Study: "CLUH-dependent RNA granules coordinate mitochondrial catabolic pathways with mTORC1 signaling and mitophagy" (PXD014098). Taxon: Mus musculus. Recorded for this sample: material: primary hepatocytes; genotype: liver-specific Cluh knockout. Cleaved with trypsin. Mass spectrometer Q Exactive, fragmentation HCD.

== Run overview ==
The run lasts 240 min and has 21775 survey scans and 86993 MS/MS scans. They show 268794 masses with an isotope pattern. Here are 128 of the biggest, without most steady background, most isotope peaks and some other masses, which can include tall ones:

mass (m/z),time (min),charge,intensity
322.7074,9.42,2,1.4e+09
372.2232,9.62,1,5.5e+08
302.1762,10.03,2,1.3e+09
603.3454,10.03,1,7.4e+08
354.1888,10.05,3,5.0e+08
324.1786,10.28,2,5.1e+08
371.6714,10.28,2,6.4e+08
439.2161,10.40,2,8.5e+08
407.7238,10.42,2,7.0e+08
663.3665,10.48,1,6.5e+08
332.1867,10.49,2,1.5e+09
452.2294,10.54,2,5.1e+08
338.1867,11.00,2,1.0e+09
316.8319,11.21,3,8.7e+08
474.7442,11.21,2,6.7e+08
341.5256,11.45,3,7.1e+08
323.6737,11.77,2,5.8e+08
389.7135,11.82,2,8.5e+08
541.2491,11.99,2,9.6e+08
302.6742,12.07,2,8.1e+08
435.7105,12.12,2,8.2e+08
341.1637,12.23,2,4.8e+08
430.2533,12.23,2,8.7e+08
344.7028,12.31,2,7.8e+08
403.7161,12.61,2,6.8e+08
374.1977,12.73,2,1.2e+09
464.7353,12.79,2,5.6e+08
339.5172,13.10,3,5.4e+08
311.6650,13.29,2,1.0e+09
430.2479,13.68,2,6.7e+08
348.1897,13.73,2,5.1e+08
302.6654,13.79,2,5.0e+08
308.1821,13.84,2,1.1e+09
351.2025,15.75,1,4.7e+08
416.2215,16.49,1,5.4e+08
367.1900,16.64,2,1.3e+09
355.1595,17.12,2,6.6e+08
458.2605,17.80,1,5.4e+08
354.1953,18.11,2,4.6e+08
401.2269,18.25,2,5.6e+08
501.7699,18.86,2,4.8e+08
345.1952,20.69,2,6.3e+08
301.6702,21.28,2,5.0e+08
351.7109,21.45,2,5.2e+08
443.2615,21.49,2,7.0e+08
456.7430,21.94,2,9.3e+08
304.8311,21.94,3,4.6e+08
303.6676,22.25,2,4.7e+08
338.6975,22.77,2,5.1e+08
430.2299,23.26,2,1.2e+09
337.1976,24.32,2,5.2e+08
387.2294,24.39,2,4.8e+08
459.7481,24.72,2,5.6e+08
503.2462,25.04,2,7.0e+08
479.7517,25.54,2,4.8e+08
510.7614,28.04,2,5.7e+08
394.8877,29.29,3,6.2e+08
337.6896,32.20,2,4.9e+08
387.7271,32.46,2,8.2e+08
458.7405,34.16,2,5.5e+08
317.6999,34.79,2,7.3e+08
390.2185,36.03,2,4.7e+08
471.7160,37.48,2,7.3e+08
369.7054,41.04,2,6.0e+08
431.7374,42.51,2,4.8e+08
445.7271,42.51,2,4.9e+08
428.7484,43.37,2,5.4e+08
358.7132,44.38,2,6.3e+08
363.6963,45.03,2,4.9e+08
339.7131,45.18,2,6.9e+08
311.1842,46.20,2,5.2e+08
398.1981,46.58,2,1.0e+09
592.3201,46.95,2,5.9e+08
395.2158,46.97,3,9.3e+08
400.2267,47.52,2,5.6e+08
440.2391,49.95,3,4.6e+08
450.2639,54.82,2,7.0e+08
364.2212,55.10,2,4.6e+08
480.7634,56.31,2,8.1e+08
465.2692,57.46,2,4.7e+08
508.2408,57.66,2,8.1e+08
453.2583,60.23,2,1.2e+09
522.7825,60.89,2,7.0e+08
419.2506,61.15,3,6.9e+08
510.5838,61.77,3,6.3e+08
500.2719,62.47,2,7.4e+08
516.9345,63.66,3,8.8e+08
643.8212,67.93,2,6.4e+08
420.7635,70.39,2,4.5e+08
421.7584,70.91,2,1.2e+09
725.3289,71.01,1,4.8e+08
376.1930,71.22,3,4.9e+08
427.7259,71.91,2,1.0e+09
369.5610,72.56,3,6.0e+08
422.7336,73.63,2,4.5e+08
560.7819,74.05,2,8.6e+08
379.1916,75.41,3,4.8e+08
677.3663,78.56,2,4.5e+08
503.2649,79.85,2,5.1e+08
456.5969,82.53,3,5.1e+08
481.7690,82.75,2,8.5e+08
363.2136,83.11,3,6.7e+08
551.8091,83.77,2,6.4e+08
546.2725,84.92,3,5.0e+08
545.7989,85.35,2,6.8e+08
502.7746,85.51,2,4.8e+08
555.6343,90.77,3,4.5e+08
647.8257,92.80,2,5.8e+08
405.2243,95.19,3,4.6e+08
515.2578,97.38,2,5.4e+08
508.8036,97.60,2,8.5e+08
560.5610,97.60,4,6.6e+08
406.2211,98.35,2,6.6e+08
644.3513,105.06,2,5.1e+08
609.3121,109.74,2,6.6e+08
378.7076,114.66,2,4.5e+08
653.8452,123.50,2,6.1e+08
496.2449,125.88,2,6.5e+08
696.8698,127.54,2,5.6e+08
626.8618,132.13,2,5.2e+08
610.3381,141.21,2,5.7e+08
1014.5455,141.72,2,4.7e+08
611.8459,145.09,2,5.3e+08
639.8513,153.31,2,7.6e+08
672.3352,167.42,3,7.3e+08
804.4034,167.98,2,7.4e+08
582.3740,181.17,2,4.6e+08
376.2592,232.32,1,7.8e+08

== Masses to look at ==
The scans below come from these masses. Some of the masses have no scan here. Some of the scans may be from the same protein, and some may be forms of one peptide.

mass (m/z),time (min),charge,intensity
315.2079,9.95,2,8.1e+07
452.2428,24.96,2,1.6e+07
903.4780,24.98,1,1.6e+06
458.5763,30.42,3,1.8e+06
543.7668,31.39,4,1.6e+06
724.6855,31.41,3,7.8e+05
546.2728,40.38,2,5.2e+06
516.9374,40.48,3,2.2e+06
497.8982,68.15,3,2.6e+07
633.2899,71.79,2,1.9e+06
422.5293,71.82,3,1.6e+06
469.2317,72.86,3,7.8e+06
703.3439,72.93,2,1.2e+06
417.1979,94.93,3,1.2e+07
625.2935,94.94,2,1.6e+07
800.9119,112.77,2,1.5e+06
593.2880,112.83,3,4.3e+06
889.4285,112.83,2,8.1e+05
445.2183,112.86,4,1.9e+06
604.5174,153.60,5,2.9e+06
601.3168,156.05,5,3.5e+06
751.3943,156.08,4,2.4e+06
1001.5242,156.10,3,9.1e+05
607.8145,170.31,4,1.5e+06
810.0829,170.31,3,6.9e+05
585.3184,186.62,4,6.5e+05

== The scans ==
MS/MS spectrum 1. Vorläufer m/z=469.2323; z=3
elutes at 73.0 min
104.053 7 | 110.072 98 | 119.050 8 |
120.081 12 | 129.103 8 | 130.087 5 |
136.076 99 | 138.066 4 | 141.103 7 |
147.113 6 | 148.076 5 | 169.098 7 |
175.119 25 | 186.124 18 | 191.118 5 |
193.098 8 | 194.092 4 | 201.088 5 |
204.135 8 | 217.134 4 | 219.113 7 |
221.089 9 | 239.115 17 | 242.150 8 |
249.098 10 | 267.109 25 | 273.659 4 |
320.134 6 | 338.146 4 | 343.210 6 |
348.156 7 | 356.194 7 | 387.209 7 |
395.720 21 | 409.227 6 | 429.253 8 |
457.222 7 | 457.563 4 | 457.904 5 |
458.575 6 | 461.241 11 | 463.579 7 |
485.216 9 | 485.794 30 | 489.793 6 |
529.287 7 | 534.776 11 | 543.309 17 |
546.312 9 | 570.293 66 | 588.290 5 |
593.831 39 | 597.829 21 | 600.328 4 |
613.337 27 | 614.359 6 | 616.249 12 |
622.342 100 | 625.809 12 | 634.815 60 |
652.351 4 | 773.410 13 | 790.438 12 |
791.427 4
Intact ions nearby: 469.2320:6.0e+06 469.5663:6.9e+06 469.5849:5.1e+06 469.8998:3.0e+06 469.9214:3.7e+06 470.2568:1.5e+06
Peaks accounted for:
immonium M	104.053
immonium H	110.072
immonium F	120.081
y(1)	175.119
int. AF-CO	191.118
int. EA	201.088
int. AF	219.113
a(2)	239.115
b(2)-H2O	249.098
b(2)	267.109
y(5)++	273.659
b(3)-H2O	320.134
b(3)	338.146
b(6)-H2O++	348.156
y(7)-NH3++	387.209
y(7)++	395.720
a(4)	457.222
y(8)++	461.241
b(4)	485.216
y(5)-NH3	529.287
y(9)++	534.776
y(5)	546.312
y(10)++	570.293
y(11)-H2O++	625.809
y(11)++	634.815
y(7)-NH3	773.410
y(7)	790.438
What it could be:
1) HEAFMPFSAGRR - 0.99
From: Cytochrome P450 2D26 (Cyp2d26, Q8CIM7)

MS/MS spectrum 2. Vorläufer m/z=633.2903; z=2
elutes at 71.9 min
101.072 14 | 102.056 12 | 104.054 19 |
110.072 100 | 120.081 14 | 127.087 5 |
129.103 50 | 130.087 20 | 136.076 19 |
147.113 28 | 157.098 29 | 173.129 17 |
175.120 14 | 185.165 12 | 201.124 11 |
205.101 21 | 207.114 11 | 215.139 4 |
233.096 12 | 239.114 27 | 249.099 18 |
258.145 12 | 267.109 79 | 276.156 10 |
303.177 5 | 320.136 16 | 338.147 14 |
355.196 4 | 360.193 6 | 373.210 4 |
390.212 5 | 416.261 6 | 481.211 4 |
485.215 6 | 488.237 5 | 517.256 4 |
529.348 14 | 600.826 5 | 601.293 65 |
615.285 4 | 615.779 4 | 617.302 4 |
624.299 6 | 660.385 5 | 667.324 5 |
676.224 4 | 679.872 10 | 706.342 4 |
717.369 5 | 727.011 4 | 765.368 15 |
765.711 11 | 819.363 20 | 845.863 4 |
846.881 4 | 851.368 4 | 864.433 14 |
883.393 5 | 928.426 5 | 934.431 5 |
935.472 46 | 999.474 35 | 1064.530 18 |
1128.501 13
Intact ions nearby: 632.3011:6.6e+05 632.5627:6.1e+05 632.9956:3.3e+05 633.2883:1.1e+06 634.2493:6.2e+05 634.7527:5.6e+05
Against scan 1, this peptide measures about 140.11 Da lighter. Recurring here: scan 1's b(2), b(3), b(4) and y(1).
Peaks accounted for:
immonium E	102.056
immonium M	104.054
immonium H	110.072
immonium F	120.081
y(1)	175.120
a(2)	239.114
b(2)-H2O	249.099
b(2)	267.109
y(3)	303.177
b(3)-H2O	320.136
b(3)	338.147
y(4)	390.212
b(4)	485.215
parent-CH4SO++	601.293
y(6)-NH3	617.302
y(7)-CH4SO	717.369
y(8)-CH4SO	864.433
y(9)-CH4SO	935.472
y(9)	999.474
What it could be:
1) HEAFM(+15.99)PFSAGR - 0.99
From: Cytochrome P450 2D26 (Cyp2d26, Q8CIM7)

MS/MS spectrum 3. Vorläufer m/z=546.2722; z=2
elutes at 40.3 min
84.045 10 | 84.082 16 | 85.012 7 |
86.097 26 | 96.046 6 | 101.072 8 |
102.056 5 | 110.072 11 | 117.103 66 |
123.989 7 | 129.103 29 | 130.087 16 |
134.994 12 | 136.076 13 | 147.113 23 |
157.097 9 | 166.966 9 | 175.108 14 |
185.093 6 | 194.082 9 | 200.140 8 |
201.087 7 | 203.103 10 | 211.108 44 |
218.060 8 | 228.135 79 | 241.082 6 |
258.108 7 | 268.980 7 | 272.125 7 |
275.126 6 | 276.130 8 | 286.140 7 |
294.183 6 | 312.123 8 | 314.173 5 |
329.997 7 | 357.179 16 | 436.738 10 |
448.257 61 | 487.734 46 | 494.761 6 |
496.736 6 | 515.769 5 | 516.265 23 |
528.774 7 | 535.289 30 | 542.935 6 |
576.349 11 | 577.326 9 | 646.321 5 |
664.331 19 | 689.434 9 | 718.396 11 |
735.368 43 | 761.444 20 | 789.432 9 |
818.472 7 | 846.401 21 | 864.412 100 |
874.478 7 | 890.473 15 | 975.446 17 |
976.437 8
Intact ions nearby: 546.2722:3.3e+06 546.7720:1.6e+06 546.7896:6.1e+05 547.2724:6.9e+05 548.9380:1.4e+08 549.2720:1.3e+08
Peaks accounted for:
immonium E-H2O	84.045
immonium K-NH3	84.082
immonium Q	101.072
immonium E	102.056
y(1)-H2O	129.103
y(1)-NH3	130.087
y(1)	147.113
int. SP-CO	157.097
int. SP	185.093
a(2)	200.140
int. EA	201.087
b(2)-NH3	211.108
b(2)	228.135
int. QE	258.108
y(2)	294.183
b(3)	357.179
y(4)	448.257
y(9)-H2O++	487.734
y(9)++	496.736
y(5)	535.289
y(6)-H2O	646.321
y(6)	664.331
y(7)	735.368
y(8)-H2O	846.401
y(8)	864.412
y(9)-NH3	975.446
What it could be:
1) VQEAESPGFK - 0.99
From: Sodium-dependent phosphate transporter 2 (Slc20a2, Q80UP8)

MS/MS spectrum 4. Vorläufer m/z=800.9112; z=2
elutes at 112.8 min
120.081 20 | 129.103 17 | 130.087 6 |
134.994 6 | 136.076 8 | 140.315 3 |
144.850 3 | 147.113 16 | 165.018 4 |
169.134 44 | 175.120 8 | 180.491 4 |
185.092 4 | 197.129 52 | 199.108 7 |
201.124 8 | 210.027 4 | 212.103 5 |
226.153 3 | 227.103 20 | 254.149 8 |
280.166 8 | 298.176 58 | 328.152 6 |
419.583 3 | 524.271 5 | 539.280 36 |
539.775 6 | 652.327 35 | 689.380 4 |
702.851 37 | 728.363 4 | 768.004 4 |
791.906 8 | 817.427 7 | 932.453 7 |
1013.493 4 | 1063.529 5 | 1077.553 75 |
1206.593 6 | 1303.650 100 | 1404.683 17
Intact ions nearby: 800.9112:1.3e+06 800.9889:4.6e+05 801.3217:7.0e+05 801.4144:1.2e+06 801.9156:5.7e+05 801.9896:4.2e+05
Peaks accounted for:
immonium Y	136.076
a(2)	169.134
y(1)	175.120
b(2)	197.129
int. TP	199.108
int. VT	201.124
int. PE	227.103
b(3)-H2O	280.166
b(3)	298.176
int. TPE	328.152
b(5)	524.271
y(9)++	539.280
y(11)++	652.327
y(6)	689.380
y(12)++	702.851
int. PEPYQL	728.363
parent-H2O++	791.906
y(7)	817.427
y(9)	1077.553
y(10)	1206.593
y(11)	1303.650
y(12)	1404.683
What it could be:
1) PVTPEPYQLC(+57.02)AVAR - 0.99
From: Cytochrome P450 2D26 (Cyp2d26, Q8CIM7)

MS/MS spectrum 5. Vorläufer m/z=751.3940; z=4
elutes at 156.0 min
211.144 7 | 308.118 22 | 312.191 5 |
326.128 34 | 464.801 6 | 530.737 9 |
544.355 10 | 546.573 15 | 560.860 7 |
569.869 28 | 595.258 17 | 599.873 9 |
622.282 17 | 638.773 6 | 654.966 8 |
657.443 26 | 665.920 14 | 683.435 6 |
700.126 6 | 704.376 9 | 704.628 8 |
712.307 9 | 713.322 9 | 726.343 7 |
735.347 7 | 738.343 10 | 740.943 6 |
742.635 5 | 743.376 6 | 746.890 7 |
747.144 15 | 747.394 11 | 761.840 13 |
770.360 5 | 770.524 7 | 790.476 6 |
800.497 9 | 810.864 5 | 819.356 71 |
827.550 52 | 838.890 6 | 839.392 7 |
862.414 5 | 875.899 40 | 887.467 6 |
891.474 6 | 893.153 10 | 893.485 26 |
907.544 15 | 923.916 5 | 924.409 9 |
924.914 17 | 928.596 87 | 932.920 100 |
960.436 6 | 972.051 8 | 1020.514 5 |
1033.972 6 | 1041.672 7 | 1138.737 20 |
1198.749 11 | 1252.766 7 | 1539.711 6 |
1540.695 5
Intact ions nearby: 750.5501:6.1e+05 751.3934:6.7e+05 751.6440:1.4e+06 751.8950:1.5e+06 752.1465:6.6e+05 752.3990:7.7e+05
Peaks accounted for:
int. PL	211.144
b(3)-H2O	308.118
int. PLT	312.191
b(3)	326.128
y(9)++	464.801
b(9)++	530.737
y(5)	544.355
b(14)+++	546.573
y(11)-H2O++	560.860
y(11)++	569.869
b(10)++	595.258
b(16)+++	622.282
b(11)++	638.773
y(6)	657.443
y(13)++	683.435
y(25)++++	704.376
y(25)++++ 13C	704.628
b(12)++	712.307
int. PNKEEH	735.347
y(14)++	740.943
parent-H2O++++	746.890
parent-NH3++++	747.144
parent-NH3++++ 13C	747.394
b(13)++	761.840
y(7)	770.524
y(15)++	790.476
b(14)++	819.356
y(8)	827.550
b(15)++	875.899
y(24)+++	893.153
y(24)+++ 13C	893.485
b(16)-H2O++	923.916
b(16)-NH3++	924.409
b(16)-NH3++ 13C	924.914
y(9)	928.596
b(16)++	932.920
y(18)++	972.051
y(10)	1041.672
y(11)	1138.737
y(12)	1252.766
What it could be:
1) GMHPNKEEHESFVDINPLTGIILRGAK - 0.99
From: Lysosome membrane protein 2 (Scarb2, O35114)

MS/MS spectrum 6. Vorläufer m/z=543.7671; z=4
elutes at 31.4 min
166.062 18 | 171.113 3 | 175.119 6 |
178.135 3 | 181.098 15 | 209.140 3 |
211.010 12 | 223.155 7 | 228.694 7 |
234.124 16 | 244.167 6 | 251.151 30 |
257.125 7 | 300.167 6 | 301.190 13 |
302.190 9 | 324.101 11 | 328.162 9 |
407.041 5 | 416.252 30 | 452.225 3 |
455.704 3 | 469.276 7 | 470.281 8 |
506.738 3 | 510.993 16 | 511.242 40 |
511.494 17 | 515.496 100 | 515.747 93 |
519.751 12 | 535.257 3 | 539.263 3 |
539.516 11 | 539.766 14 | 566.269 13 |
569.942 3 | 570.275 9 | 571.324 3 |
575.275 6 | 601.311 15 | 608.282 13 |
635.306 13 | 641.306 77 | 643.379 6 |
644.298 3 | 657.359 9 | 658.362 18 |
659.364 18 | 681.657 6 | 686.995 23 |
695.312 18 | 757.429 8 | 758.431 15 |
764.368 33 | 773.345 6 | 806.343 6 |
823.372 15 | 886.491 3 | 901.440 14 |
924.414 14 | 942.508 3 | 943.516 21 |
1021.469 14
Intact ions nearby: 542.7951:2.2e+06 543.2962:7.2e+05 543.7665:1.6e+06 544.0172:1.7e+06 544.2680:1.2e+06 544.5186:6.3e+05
Peaks accounted for:
y(1)	175.119
a(2)	223.155
b(2)	251.151
y(3)	452.225
y(8)++	511.242
y(17)++++	515.496
y(17)++++ 13C	515.747
parent-H2O++++	539.263
parent-NH3++++	539.516
parent-NH3++++ 13C	539.766
y(4)	566.269
y(14)+++	569.942
y(15)+++	608.282
y(16)+++	641.306
y(17)+++	686.995
y(5)	695.312
y(6)-NH3	806.343
y(6)	823.372
y(7)	924.414
y(8)	1021.469
What it could be:
1) IHVDRGSEEKPTQENNYR - 0.99
From: Sodium-dependent phosphate transporter 2 (Slc20a2, Q80UP8)
Apparently also in the isolation window: AAGGAVSTPAPGK, charge 2, m/z 542.29; its peaks: b(4) 257.125, y(3) 301.190, b(5) 328.162, y(5) 469.276, y(7) 657.359

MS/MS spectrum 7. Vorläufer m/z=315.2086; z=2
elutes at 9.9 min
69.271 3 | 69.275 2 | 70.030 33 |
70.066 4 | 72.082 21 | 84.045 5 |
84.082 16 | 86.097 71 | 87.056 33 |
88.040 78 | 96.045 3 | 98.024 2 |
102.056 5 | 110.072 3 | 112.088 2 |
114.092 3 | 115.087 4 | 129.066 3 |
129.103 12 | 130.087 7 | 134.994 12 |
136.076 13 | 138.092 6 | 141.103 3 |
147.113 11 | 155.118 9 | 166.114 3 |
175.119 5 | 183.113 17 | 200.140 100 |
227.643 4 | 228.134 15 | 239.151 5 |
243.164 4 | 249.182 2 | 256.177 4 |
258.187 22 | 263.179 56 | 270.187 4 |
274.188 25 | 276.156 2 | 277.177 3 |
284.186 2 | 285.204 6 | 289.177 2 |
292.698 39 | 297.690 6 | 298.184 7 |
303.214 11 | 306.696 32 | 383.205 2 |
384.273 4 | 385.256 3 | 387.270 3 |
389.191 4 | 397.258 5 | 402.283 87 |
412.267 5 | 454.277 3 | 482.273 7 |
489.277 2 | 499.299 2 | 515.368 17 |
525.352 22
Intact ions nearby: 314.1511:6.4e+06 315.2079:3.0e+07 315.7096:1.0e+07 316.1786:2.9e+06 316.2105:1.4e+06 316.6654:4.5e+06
Peaks accounted for: -
What it could be: not identified

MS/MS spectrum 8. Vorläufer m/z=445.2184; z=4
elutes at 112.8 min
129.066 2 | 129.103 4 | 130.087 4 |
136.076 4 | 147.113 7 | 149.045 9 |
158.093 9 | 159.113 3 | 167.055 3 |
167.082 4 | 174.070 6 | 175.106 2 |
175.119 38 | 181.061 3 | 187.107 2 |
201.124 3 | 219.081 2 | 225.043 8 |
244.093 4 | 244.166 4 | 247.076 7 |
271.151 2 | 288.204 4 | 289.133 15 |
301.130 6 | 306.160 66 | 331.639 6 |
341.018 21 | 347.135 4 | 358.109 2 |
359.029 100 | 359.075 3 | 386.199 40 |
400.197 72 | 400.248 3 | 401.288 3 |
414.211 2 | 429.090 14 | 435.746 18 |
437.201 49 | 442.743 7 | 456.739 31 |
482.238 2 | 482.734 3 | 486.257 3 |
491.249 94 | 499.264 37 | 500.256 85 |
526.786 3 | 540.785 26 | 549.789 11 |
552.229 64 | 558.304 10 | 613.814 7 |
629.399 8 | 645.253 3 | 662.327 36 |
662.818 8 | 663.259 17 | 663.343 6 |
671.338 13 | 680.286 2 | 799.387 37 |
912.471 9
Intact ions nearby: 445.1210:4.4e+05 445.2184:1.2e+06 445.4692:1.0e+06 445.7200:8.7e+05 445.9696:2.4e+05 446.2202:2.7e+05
Peaks accounted for:
immonium Y	136.076
y(1)-NH3	158.093
int. SV-CO	159.113
y(1)	175.119
int. SV	187.107
int. IS	201.124
b(2)	271.151
y(2)-NH3	289.133
int. YH	301.130
y(2)	306.160
y(5)-NH3++	331.639
b(6)++	400.197
int. YHI	414.211
y(3)	437.201
b(7)++	456.739
b(4)-NH3	482.238
b(4)	499.264
b(8)++	500.256
b(9)-H2O++	540.785
b(9)++	549.789
b(10)++	613.814
b(5)	662.327
b(6)	799.387
b(7)	912.471
What it could be:
1) NRLDYHISVQNMMR picked at isotope +1 - 0.90
From: ATP synthase peripheral stalk subunit b, mitochondrial (Atp5pb, Q9CQQ7)

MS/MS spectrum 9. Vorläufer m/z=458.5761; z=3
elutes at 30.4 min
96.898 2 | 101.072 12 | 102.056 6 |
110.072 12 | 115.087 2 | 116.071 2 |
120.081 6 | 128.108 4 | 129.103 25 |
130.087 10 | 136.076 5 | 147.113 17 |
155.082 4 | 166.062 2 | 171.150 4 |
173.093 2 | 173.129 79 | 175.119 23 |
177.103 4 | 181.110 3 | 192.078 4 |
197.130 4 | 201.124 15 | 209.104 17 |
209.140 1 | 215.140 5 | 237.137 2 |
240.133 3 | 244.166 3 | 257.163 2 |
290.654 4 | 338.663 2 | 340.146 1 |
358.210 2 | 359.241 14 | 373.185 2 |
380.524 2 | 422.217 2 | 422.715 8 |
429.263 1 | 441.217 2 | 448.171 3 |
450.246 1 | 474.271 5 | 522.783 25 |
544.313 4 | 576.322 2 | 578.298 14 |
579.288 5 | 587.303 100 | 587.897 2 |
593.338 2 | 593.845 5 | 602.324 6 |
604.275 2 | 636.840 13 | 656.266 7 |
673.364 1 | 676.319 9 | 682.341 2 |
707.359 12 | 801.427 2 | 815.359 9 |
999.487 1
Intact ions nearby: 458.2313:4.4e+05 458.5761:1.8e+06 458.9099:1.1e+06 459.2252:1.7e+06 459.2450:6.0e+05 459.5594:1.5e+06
Peaks accounted for:
immonium Q	101.072
immonium E	102.056
a(2)	173.129
y(1)	175.119
b(2)	201.124
y(3)	359.241
int. ESR	373.185
y(4)	474.271
y(9)++	522.783
y(10)-H2O++	578.298
y(10)++	587.303
y(5)	602.324
y(11)++	636.840
y(6)	673.364
y(7)	801.427
What it could be:
1) TVESRQAQDLAR - 0.99
From: GTPase HRas (Hras, Q61411)

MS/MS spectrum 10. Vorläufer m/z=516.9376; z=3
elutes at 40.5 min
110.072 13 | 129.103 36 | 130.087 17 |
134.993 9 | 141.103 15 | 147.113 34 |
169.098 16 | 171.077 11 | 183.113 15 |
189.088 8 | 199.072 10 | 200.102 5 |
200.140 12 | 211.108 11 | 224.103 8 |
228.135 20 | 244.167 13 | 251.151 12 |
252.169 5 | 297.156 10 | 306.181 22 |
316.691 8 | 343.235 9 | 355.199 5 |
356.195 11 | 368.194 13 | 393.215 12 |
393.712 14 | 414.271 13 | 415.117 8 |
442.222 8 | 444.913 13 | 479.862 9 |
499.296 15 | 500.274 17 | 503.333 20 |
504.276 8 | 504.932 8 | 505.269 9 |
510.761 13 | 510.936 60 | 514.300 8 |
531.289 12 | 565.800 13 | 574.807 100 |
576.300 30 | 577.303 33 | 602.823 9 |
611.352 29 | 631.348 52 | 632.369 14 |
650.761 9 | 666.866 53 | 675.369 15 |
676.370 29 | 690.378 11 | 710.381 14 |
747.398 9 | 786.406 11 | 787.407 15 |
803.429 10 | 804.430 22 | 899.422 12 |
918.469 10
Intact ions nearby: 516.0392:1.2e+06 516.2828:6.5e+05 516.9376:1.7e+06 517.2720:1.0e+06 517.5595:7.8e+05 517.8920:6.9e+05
Peaks accounted for:
y(1)-H2O	129.103
y(1)-NH3	130.087
y(1)	147.113
a(2)	189.088
b(2)-H2O	199.072
y(3)-NH3++	200.140
y(4)++	252.169
y(5)++	316.691
y(12)+++	444.913
y(4)	503.333
parent-H2O+++	510.936
y(9)++	531.289
y(10)-H2O++	565.800
y(10)++	574.807
y(11)++	631.348
y(5)	632.369
y(12)++	666.866
y(13)++	710.381
y(6)	747.398
b(9)-H2O	899.422
What it could be:
1) ESALSRASDESLRK - 0.99
From: Sodium-dependent phosphate transporter 2 (Slc20a2, Q80UP8)

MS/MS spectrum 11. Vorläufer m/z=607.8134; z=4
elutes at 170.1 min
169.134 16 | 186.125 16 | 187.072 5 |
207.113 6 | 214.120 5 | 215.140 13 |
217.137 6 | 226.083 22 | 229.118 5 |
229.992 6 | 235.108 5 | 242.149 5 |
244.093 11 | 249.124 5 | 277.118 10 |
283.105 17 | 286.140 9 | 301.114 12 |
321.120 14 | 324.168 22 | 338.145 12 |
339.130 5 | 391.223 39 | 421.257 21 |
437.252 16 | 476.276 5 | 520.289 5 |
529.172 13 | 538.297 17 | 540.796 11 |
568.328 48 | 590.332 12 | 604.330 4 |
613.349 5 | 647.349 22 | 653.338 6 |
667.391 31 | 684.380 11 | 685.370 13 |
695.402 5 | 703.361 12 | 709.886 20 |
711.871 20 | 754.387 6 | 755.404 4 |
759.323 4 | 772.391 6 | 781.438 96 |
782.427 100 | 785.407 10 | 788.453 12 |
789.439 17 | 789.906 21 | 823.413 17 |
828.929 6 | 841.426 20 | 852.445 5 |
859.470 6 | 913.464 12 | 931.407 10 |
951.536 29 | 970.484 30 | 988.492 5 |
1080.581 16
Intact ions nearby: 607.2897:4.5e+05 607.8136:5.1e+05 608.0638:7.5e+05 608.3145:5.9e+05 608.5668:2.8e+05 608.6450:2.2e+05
Peaks accounted for:
int. NV-CO	186.125
int. EG	187.072
int. FS-CO	207.113
int. NV	214.120
int. IT	215.140
int. EN-H2O	226.083
int. VE	229.118
int. FS	235.108
int. EN	244.093
int. TF	249.124
int. FE	277.118
int. VEG	286.140
b(3)	324.168
y(6)++	391.223
b(4)	437.252
y(8)++	476.276
b(5)-H2O	520.289
b(5)	538.297
y(9)++	540.796
y(10)++	590.332
y(4)	613.349
y(11)++	647.349
y(5)	684.380
b(6)	685.370
y(12)-NH3++	703.361
y(12)++	711.871
b(7)-H2O	754.387
b(7)	772.391
y(6)	781.438
y(13)++	785.407
y(14)++	828.929
b(8)-H2O	841.426
y(8)	951.536
b(9)-H2O	988.492
y(9)	1080.581
What it could be:
1) SVHITFSSFENVEGLPAFRYK - 0.99
From: Lysosome membrane protein 2 (Scarb2, O35114)

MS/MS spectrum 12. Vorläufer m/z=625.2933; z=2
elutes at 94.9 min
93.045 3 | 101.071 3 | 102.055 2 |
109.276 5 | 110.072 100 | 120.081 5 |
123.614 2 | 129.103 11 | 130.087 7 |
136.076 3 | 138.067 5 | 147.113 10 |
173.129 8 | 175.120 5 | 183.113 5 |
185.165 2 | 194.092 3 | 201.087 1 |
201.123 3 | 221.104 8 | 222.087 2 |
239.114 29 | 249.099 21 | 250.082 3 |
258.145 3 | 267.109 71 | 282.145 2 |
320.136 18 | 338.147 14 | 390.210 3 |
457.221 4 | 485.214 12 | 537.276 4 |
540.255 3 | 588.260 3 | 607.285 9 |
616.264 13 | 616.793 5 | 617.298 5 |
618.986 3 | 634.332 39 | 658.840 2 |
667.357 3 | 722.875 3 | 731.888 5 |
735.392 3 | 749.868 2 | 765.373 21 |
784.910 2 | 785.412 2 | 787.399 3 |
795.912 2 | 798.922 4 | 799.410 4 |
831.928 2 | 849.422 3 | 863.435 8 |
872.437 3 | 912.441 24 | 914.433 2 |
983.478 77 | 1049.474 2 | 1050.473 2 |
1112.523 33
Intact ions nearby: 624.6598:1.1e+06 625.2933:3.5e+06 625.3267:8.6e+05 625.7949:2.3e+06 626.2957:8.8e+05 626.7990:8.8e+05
Relative to scan 2, this peptide measures about 15.99 Da lighter. Recurring here: scan 2's b(2), b(3), b(4), y(1) and y(4). Moved by the same mass: scan 2's y(9) to 983.478.
Peaks accounted for:
immonium E	102.055
immonium H	110.072
immonium F	120.081
y(1)	175.120
int. EA	201.087
a(2)	239.114
b(2)-H2O	249.099
b(2)	267.109
b(3)-H2O	320.136
b(3)	338.147
y(4)	390.210
a(4)	457.221
b(4)	485.214
y(5)	537.276
y(6)	634.332
y(7)	765.373
y(8)	912.441
y(9)	983.478
y(10)	1112.523
What it could be:
1) HEAFMPFSAGR - 0.99
From: Cytochrome P450 2D26 (Cyp2d26, Q8CIM7)

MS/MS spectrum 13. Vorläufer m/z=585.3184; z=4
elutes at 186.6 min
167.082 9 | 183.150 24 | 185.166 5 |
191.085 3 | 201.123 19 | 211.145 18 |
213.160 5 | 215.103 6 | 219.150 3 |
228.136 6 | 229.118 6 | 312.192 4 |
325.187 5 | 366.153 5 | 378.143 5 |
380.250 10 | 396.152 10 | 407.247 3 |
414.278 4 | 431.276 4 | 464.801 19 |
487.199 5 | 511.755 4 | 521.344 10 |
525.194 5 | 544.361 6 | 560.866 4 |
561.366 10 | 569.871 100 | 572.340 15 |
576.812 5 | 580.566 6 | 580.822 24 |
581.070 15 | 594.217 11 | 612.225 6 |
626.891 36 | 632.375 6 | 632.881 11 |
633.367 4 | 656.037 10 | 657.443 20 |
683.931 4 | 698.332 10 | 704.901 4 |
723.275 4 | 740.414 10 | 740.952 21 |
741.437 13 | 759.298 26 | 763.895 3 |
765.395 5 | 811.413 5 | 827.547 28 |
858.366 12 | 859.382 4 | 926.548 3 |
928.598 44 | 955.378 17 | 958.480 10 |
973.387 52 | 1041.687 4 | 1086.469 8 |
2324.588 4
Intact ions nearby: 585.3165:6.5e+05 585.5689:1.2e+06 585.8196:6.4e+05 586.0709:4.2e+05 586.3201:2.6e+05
Compared with scan 5, this peptide measures about 664.30 Da lighter. Shared peaks include that scan's y(5), y(6), y(8), y(9), y(9)++, y(10), y(11)++ and y(14)++. Moved by the same mass, divided by the ion's charge: that scan's b(14)++ to 487.199 (b(8)++ here).
Peaks accounted for:
int. PL-CO	183.150
y(2)-NH3	201.123
int. PL	211.145
int. VD	215.103
int. IN	228.136
int. DI	229.118
int. PLT	312.192
int. INP	325.187
b(3)-H2O	378.143
y(11)+++	380.250
b(3)	396.152
y(8)++	414.278
y(4)	431.276
y(9)++	464.801
b(8)++	487.199
y(10)++	521.344
b(4)	525.194
y(5)	544.361
y(11)-H2O++	560.866
y(11)++	569.871
parent-H2O++++	580.822
parent-H2O++++ 13C	581.070
b(5)-H2O	594.217
b(5)	612.225
y(12)++	626.891
y(6)	657.443
y(14)++	740.952
b(6)	759.298
y(8)	827.547
b(7)	858.366
y(9)	928.598
b(8)-H2O	955.378
b(8)	973.387
y(10)	1041.687
b(9)	1086.469
What it could be:
1) EEHESFVDINPLTGIILRGAK - 0.99
From: Lysosome membrane protein 2 (Scarb2, O35114)

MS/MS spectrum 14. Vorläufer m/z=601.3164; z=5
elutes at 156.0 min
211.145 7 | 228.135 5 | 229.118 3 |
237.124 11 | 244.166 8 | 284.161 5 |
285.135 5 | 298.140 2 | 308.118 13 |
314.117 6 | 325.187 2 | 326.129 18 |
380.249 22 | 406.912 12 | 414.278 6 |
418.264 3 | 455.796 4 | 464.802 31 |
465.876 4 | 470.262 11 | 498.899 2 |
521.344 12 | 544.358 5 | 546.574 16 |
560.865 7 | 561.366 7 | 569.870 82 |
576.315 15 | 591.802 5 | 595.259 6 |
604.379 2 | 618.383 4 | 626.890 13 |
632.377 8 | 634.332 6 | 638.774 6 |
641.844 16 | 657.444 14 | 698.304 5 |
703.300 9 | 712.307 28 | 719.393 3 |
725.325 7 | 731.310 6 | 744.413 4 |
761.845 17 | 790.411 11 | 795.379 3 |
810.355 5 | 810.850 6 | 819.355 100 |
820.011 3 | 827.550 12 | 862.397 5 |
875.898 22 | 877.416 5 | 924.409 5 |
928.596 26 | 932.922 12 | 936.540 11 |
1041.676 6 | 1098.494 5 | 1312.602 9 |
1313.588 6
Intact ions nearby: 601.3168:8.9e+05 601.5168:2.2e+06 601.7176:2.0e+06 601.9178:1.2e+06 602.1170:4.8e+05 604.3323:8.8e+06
The same neutral mass as scan 5, at another charge and at about the same time. Shared peaks include that scan's b(16)++, y(5), y(6), y(8), y(9), y(9)++, y(10) and y(11)++.
Peaks accounted for:
int. PL	211.145
int. IN	228.135
int. DI	229.118
b(3)-H2O	308.118
int. INP	325.187
b(3)	326.129
y(11)+++	380.249
y(8)++	414.278
y(12)+++	418.264
y(9)-H2O++	455.796
y(9)++	464.802
y(10)++	521.344
y(5)	544.358
b(14)+++	546.574
y(11)-H2O++	560.865
y(11)-H2O++ 13C	561.366
y(11)++	569.870
b(10)++	595.259
y(12)-NH3++	618.383
y(12)++	626.890
b(11)++	638.774
y(6)	657.444
b(12)-H2O++	703.300
b(12)++	712.307
b(13)++	761.845
b(14)-H2O++	810.355
b(14)-NH3++	810.850
b(14)++	819.355
y(8)	827.550
b(15)++	875.898
b(16)-NH3++	924.409
y(9)	928.596
b(16)++	932.922
y(10)	1041.676
What it could be:
1) GMHPNKEEHESFVDINPLTGIILRGAK - 0.99
From: Lysosome membrane protein 2 (Scarb2, O35114)

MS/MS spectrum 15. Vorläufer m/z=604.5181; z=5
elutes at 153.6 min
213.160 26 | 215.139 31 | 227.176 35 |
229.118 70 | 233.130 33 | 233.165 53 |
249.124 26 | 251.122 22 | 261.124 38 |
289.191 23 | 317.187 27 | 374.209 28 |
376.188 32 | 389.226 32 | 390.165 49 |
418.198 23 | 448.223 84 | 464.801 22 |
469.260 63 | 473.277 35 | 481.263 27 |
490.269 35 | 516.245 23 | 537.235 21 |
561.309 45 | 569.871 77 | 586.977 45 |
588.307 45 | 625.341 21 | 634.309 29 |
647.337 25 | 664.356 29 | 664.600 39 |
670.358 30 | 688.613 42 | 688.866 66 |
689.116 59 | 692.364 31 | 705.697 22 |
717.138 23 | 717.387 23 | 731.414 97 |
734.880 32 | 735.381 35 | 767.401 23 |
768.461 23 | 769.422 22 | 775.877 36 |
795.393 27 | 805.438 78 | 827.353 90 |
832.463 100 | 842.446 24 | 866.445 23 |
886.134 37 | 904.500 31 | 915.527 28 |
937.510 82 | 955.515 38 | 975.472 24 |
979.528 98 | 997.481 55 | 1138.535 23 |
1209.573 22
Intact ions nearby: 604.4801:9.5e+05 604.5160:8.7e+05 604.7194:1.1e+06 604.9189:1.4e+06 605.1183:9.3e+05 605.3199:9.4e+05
Relative to scan 5, the neutral mass is about 16.01 Da heavier. The peaks in common include that scan's y(9)++ and y(11)++. Moved by the same mass, divided by the ion's charge: that scan's b(14)++ to 827.353.
Peaks accounted for:
y(9)++	464.801
y(11)++	569.871
b(14)++	827.353
What it could be:
1) GM(+15.99)HPNKEEHESFVDINPLTGIILRGAK - 0.60
From: Lysosome membrane protein 2 (Scarb2, O35114), if the peptide is right

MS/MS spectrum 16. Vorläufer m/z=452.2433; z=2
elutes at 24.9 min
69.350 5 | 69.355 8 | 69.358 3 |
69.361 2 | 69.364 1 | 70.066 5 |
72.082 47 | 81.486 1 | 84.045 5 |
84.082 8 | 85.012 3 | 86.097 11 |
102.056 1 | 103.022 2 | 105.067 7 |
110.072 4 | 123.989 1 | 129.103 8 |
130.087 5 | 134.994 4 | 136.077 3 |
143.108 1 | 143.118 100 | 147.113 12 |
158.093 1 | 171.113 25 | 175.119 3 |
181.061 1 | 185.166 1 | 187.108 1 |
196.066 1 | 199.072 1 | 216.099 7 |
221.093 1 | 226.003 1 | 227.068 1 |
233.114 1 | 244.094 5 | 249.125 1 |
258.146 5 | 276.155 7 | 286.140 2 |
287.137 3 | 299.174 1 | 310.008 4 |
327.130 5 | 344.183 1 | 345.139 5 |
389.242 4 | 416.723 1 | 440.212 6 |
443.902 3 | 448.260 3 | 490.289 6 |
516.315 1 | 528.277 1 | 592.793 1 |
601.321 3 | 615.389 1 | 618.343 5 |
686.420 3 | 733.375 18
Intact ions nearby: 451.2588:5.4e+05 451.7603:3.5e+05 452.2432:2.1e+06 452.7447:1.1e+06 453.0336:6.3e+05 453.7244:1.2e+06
Peaks accounted for:
immonium V	72.082
immonium E-H2O	84.045
immonium K-NH3	84.082
immonium L/I	86.097
immonium E	102.056
y(1)-H2O	129.103
y(1)-NH3	130.087
a(2)	143.118
y(1)	147.113
b(2)	171.113
int. DQ-CO	216.099
int. DQ	244.094
a(3)	258.146
y(2)	276.155
b(3)	286.140
int. DQT-H2O	327.130
int. TIE	344.183
int. DQT	345.139
y(3)	389.242
y(7)++	416.723
y(4)	490.289
y(5)-NH3	601.321
y(5)	618.343
y(6)	733.375
What it could be:
1) AVDQTIEK - 0.99
From: Lysosome membrane protein 2 (Scarb2, O35114)

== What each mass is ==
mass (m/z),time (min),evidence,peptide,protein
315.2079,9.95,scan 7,unlabelled,-
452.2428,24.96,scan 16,AVDQTIEK,Scarb2
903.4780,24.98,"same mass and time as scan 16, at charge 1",AVDQTIEK,Scarb2
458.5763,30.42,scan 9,TVESRQAQDLAR,Hras
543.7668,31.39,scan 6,IHVDRGSEEKPTQENNYR,Slc20a2
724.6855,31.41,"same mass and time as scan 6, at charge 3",IHVDRGSEEKPTQENNYR,Slc20a2
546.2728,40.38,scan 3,VQEAESPGFK,Slc20a2
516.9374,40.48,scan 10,ESALSRASDESLRK,Slc20a2
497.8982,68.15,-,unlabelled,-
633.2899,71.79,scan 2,HEAFM(+15.99)PFSAGR,Cyp2d26
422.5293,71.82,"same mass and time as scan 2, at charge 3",HEAFM(+15.99)PFSAGR,Cyp2d26
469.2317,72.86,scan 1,HEAFMPFSAGRR,Cyp2d26
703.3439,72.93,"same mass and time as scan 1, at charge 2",HEAFMPFSAGRR,Cyp2d26
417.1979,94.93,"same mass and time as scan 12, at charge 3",HEAFMPFSAGR,Cyp2d26
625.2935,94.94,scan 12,HEAFMPFSAGR,Cyp2d26
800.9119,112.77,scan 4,PVTPEPYQLC(+57.02)AVAR,Cyp2d26
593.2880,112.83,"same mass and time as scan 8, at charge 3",NRLDYHISVQNMMR picked at isotope +1,Atp5pb
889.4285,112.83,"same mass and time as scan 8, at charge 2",NRLDYHISVQNMMR picked at isotope +1,Atp5pb
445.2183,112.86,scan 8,NRLDYHISVQNMMR picked at isotope +1,Atp5pb
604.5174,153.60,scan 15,GM(+15.99)HPNKEEHESFVDINPLTGIILRGAK (uncertain),"Scarb2, if the peptide is right"
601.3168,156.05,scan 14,GMHPNKEEHESFVDINPLTGIILRGAK,Scarb2
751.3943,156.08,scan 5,GMHPNKEEHESFVDINPLTGIILRGAK,Scarb2
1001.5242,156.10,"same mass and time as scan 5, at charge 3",GMHPNKEEHESFVDINPLTGIILRGAK,Scarb2
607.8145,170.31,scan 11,SVHITFSSFENVEGLPAFRYK,Scarb2
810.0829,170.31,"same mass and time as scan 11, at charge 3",SVHITFSSFENVEGLPAFRYK,Scarb2
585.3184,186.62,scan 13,EEHESFVDINPLTGIILRGAK,Scarb2

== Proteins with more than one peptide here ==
- Scans 1, 2, 4 and 12: 3 peptides of Cytochrome P450 2D26 (Cyp2d26, Q8CIM7). These scans cover residues 433-444 and 487-500 of its 500 residues.
- Scans 3, 6 and 10: 3 peptides of Sodium-dependent phosphate transporter 2 (Slc20a2, Q80UP8). These scans cover residues 249-272 and 361-378 of its 656 residues.
- Scans 5, 11, 13, 14 and 16: 4 peptides of Lysosome membrane protein 2 (Scarb2, O35114). These scans cover residues 32-39, 276-296 and 355-381 of its 478 residues. Scan 15 may belong here too.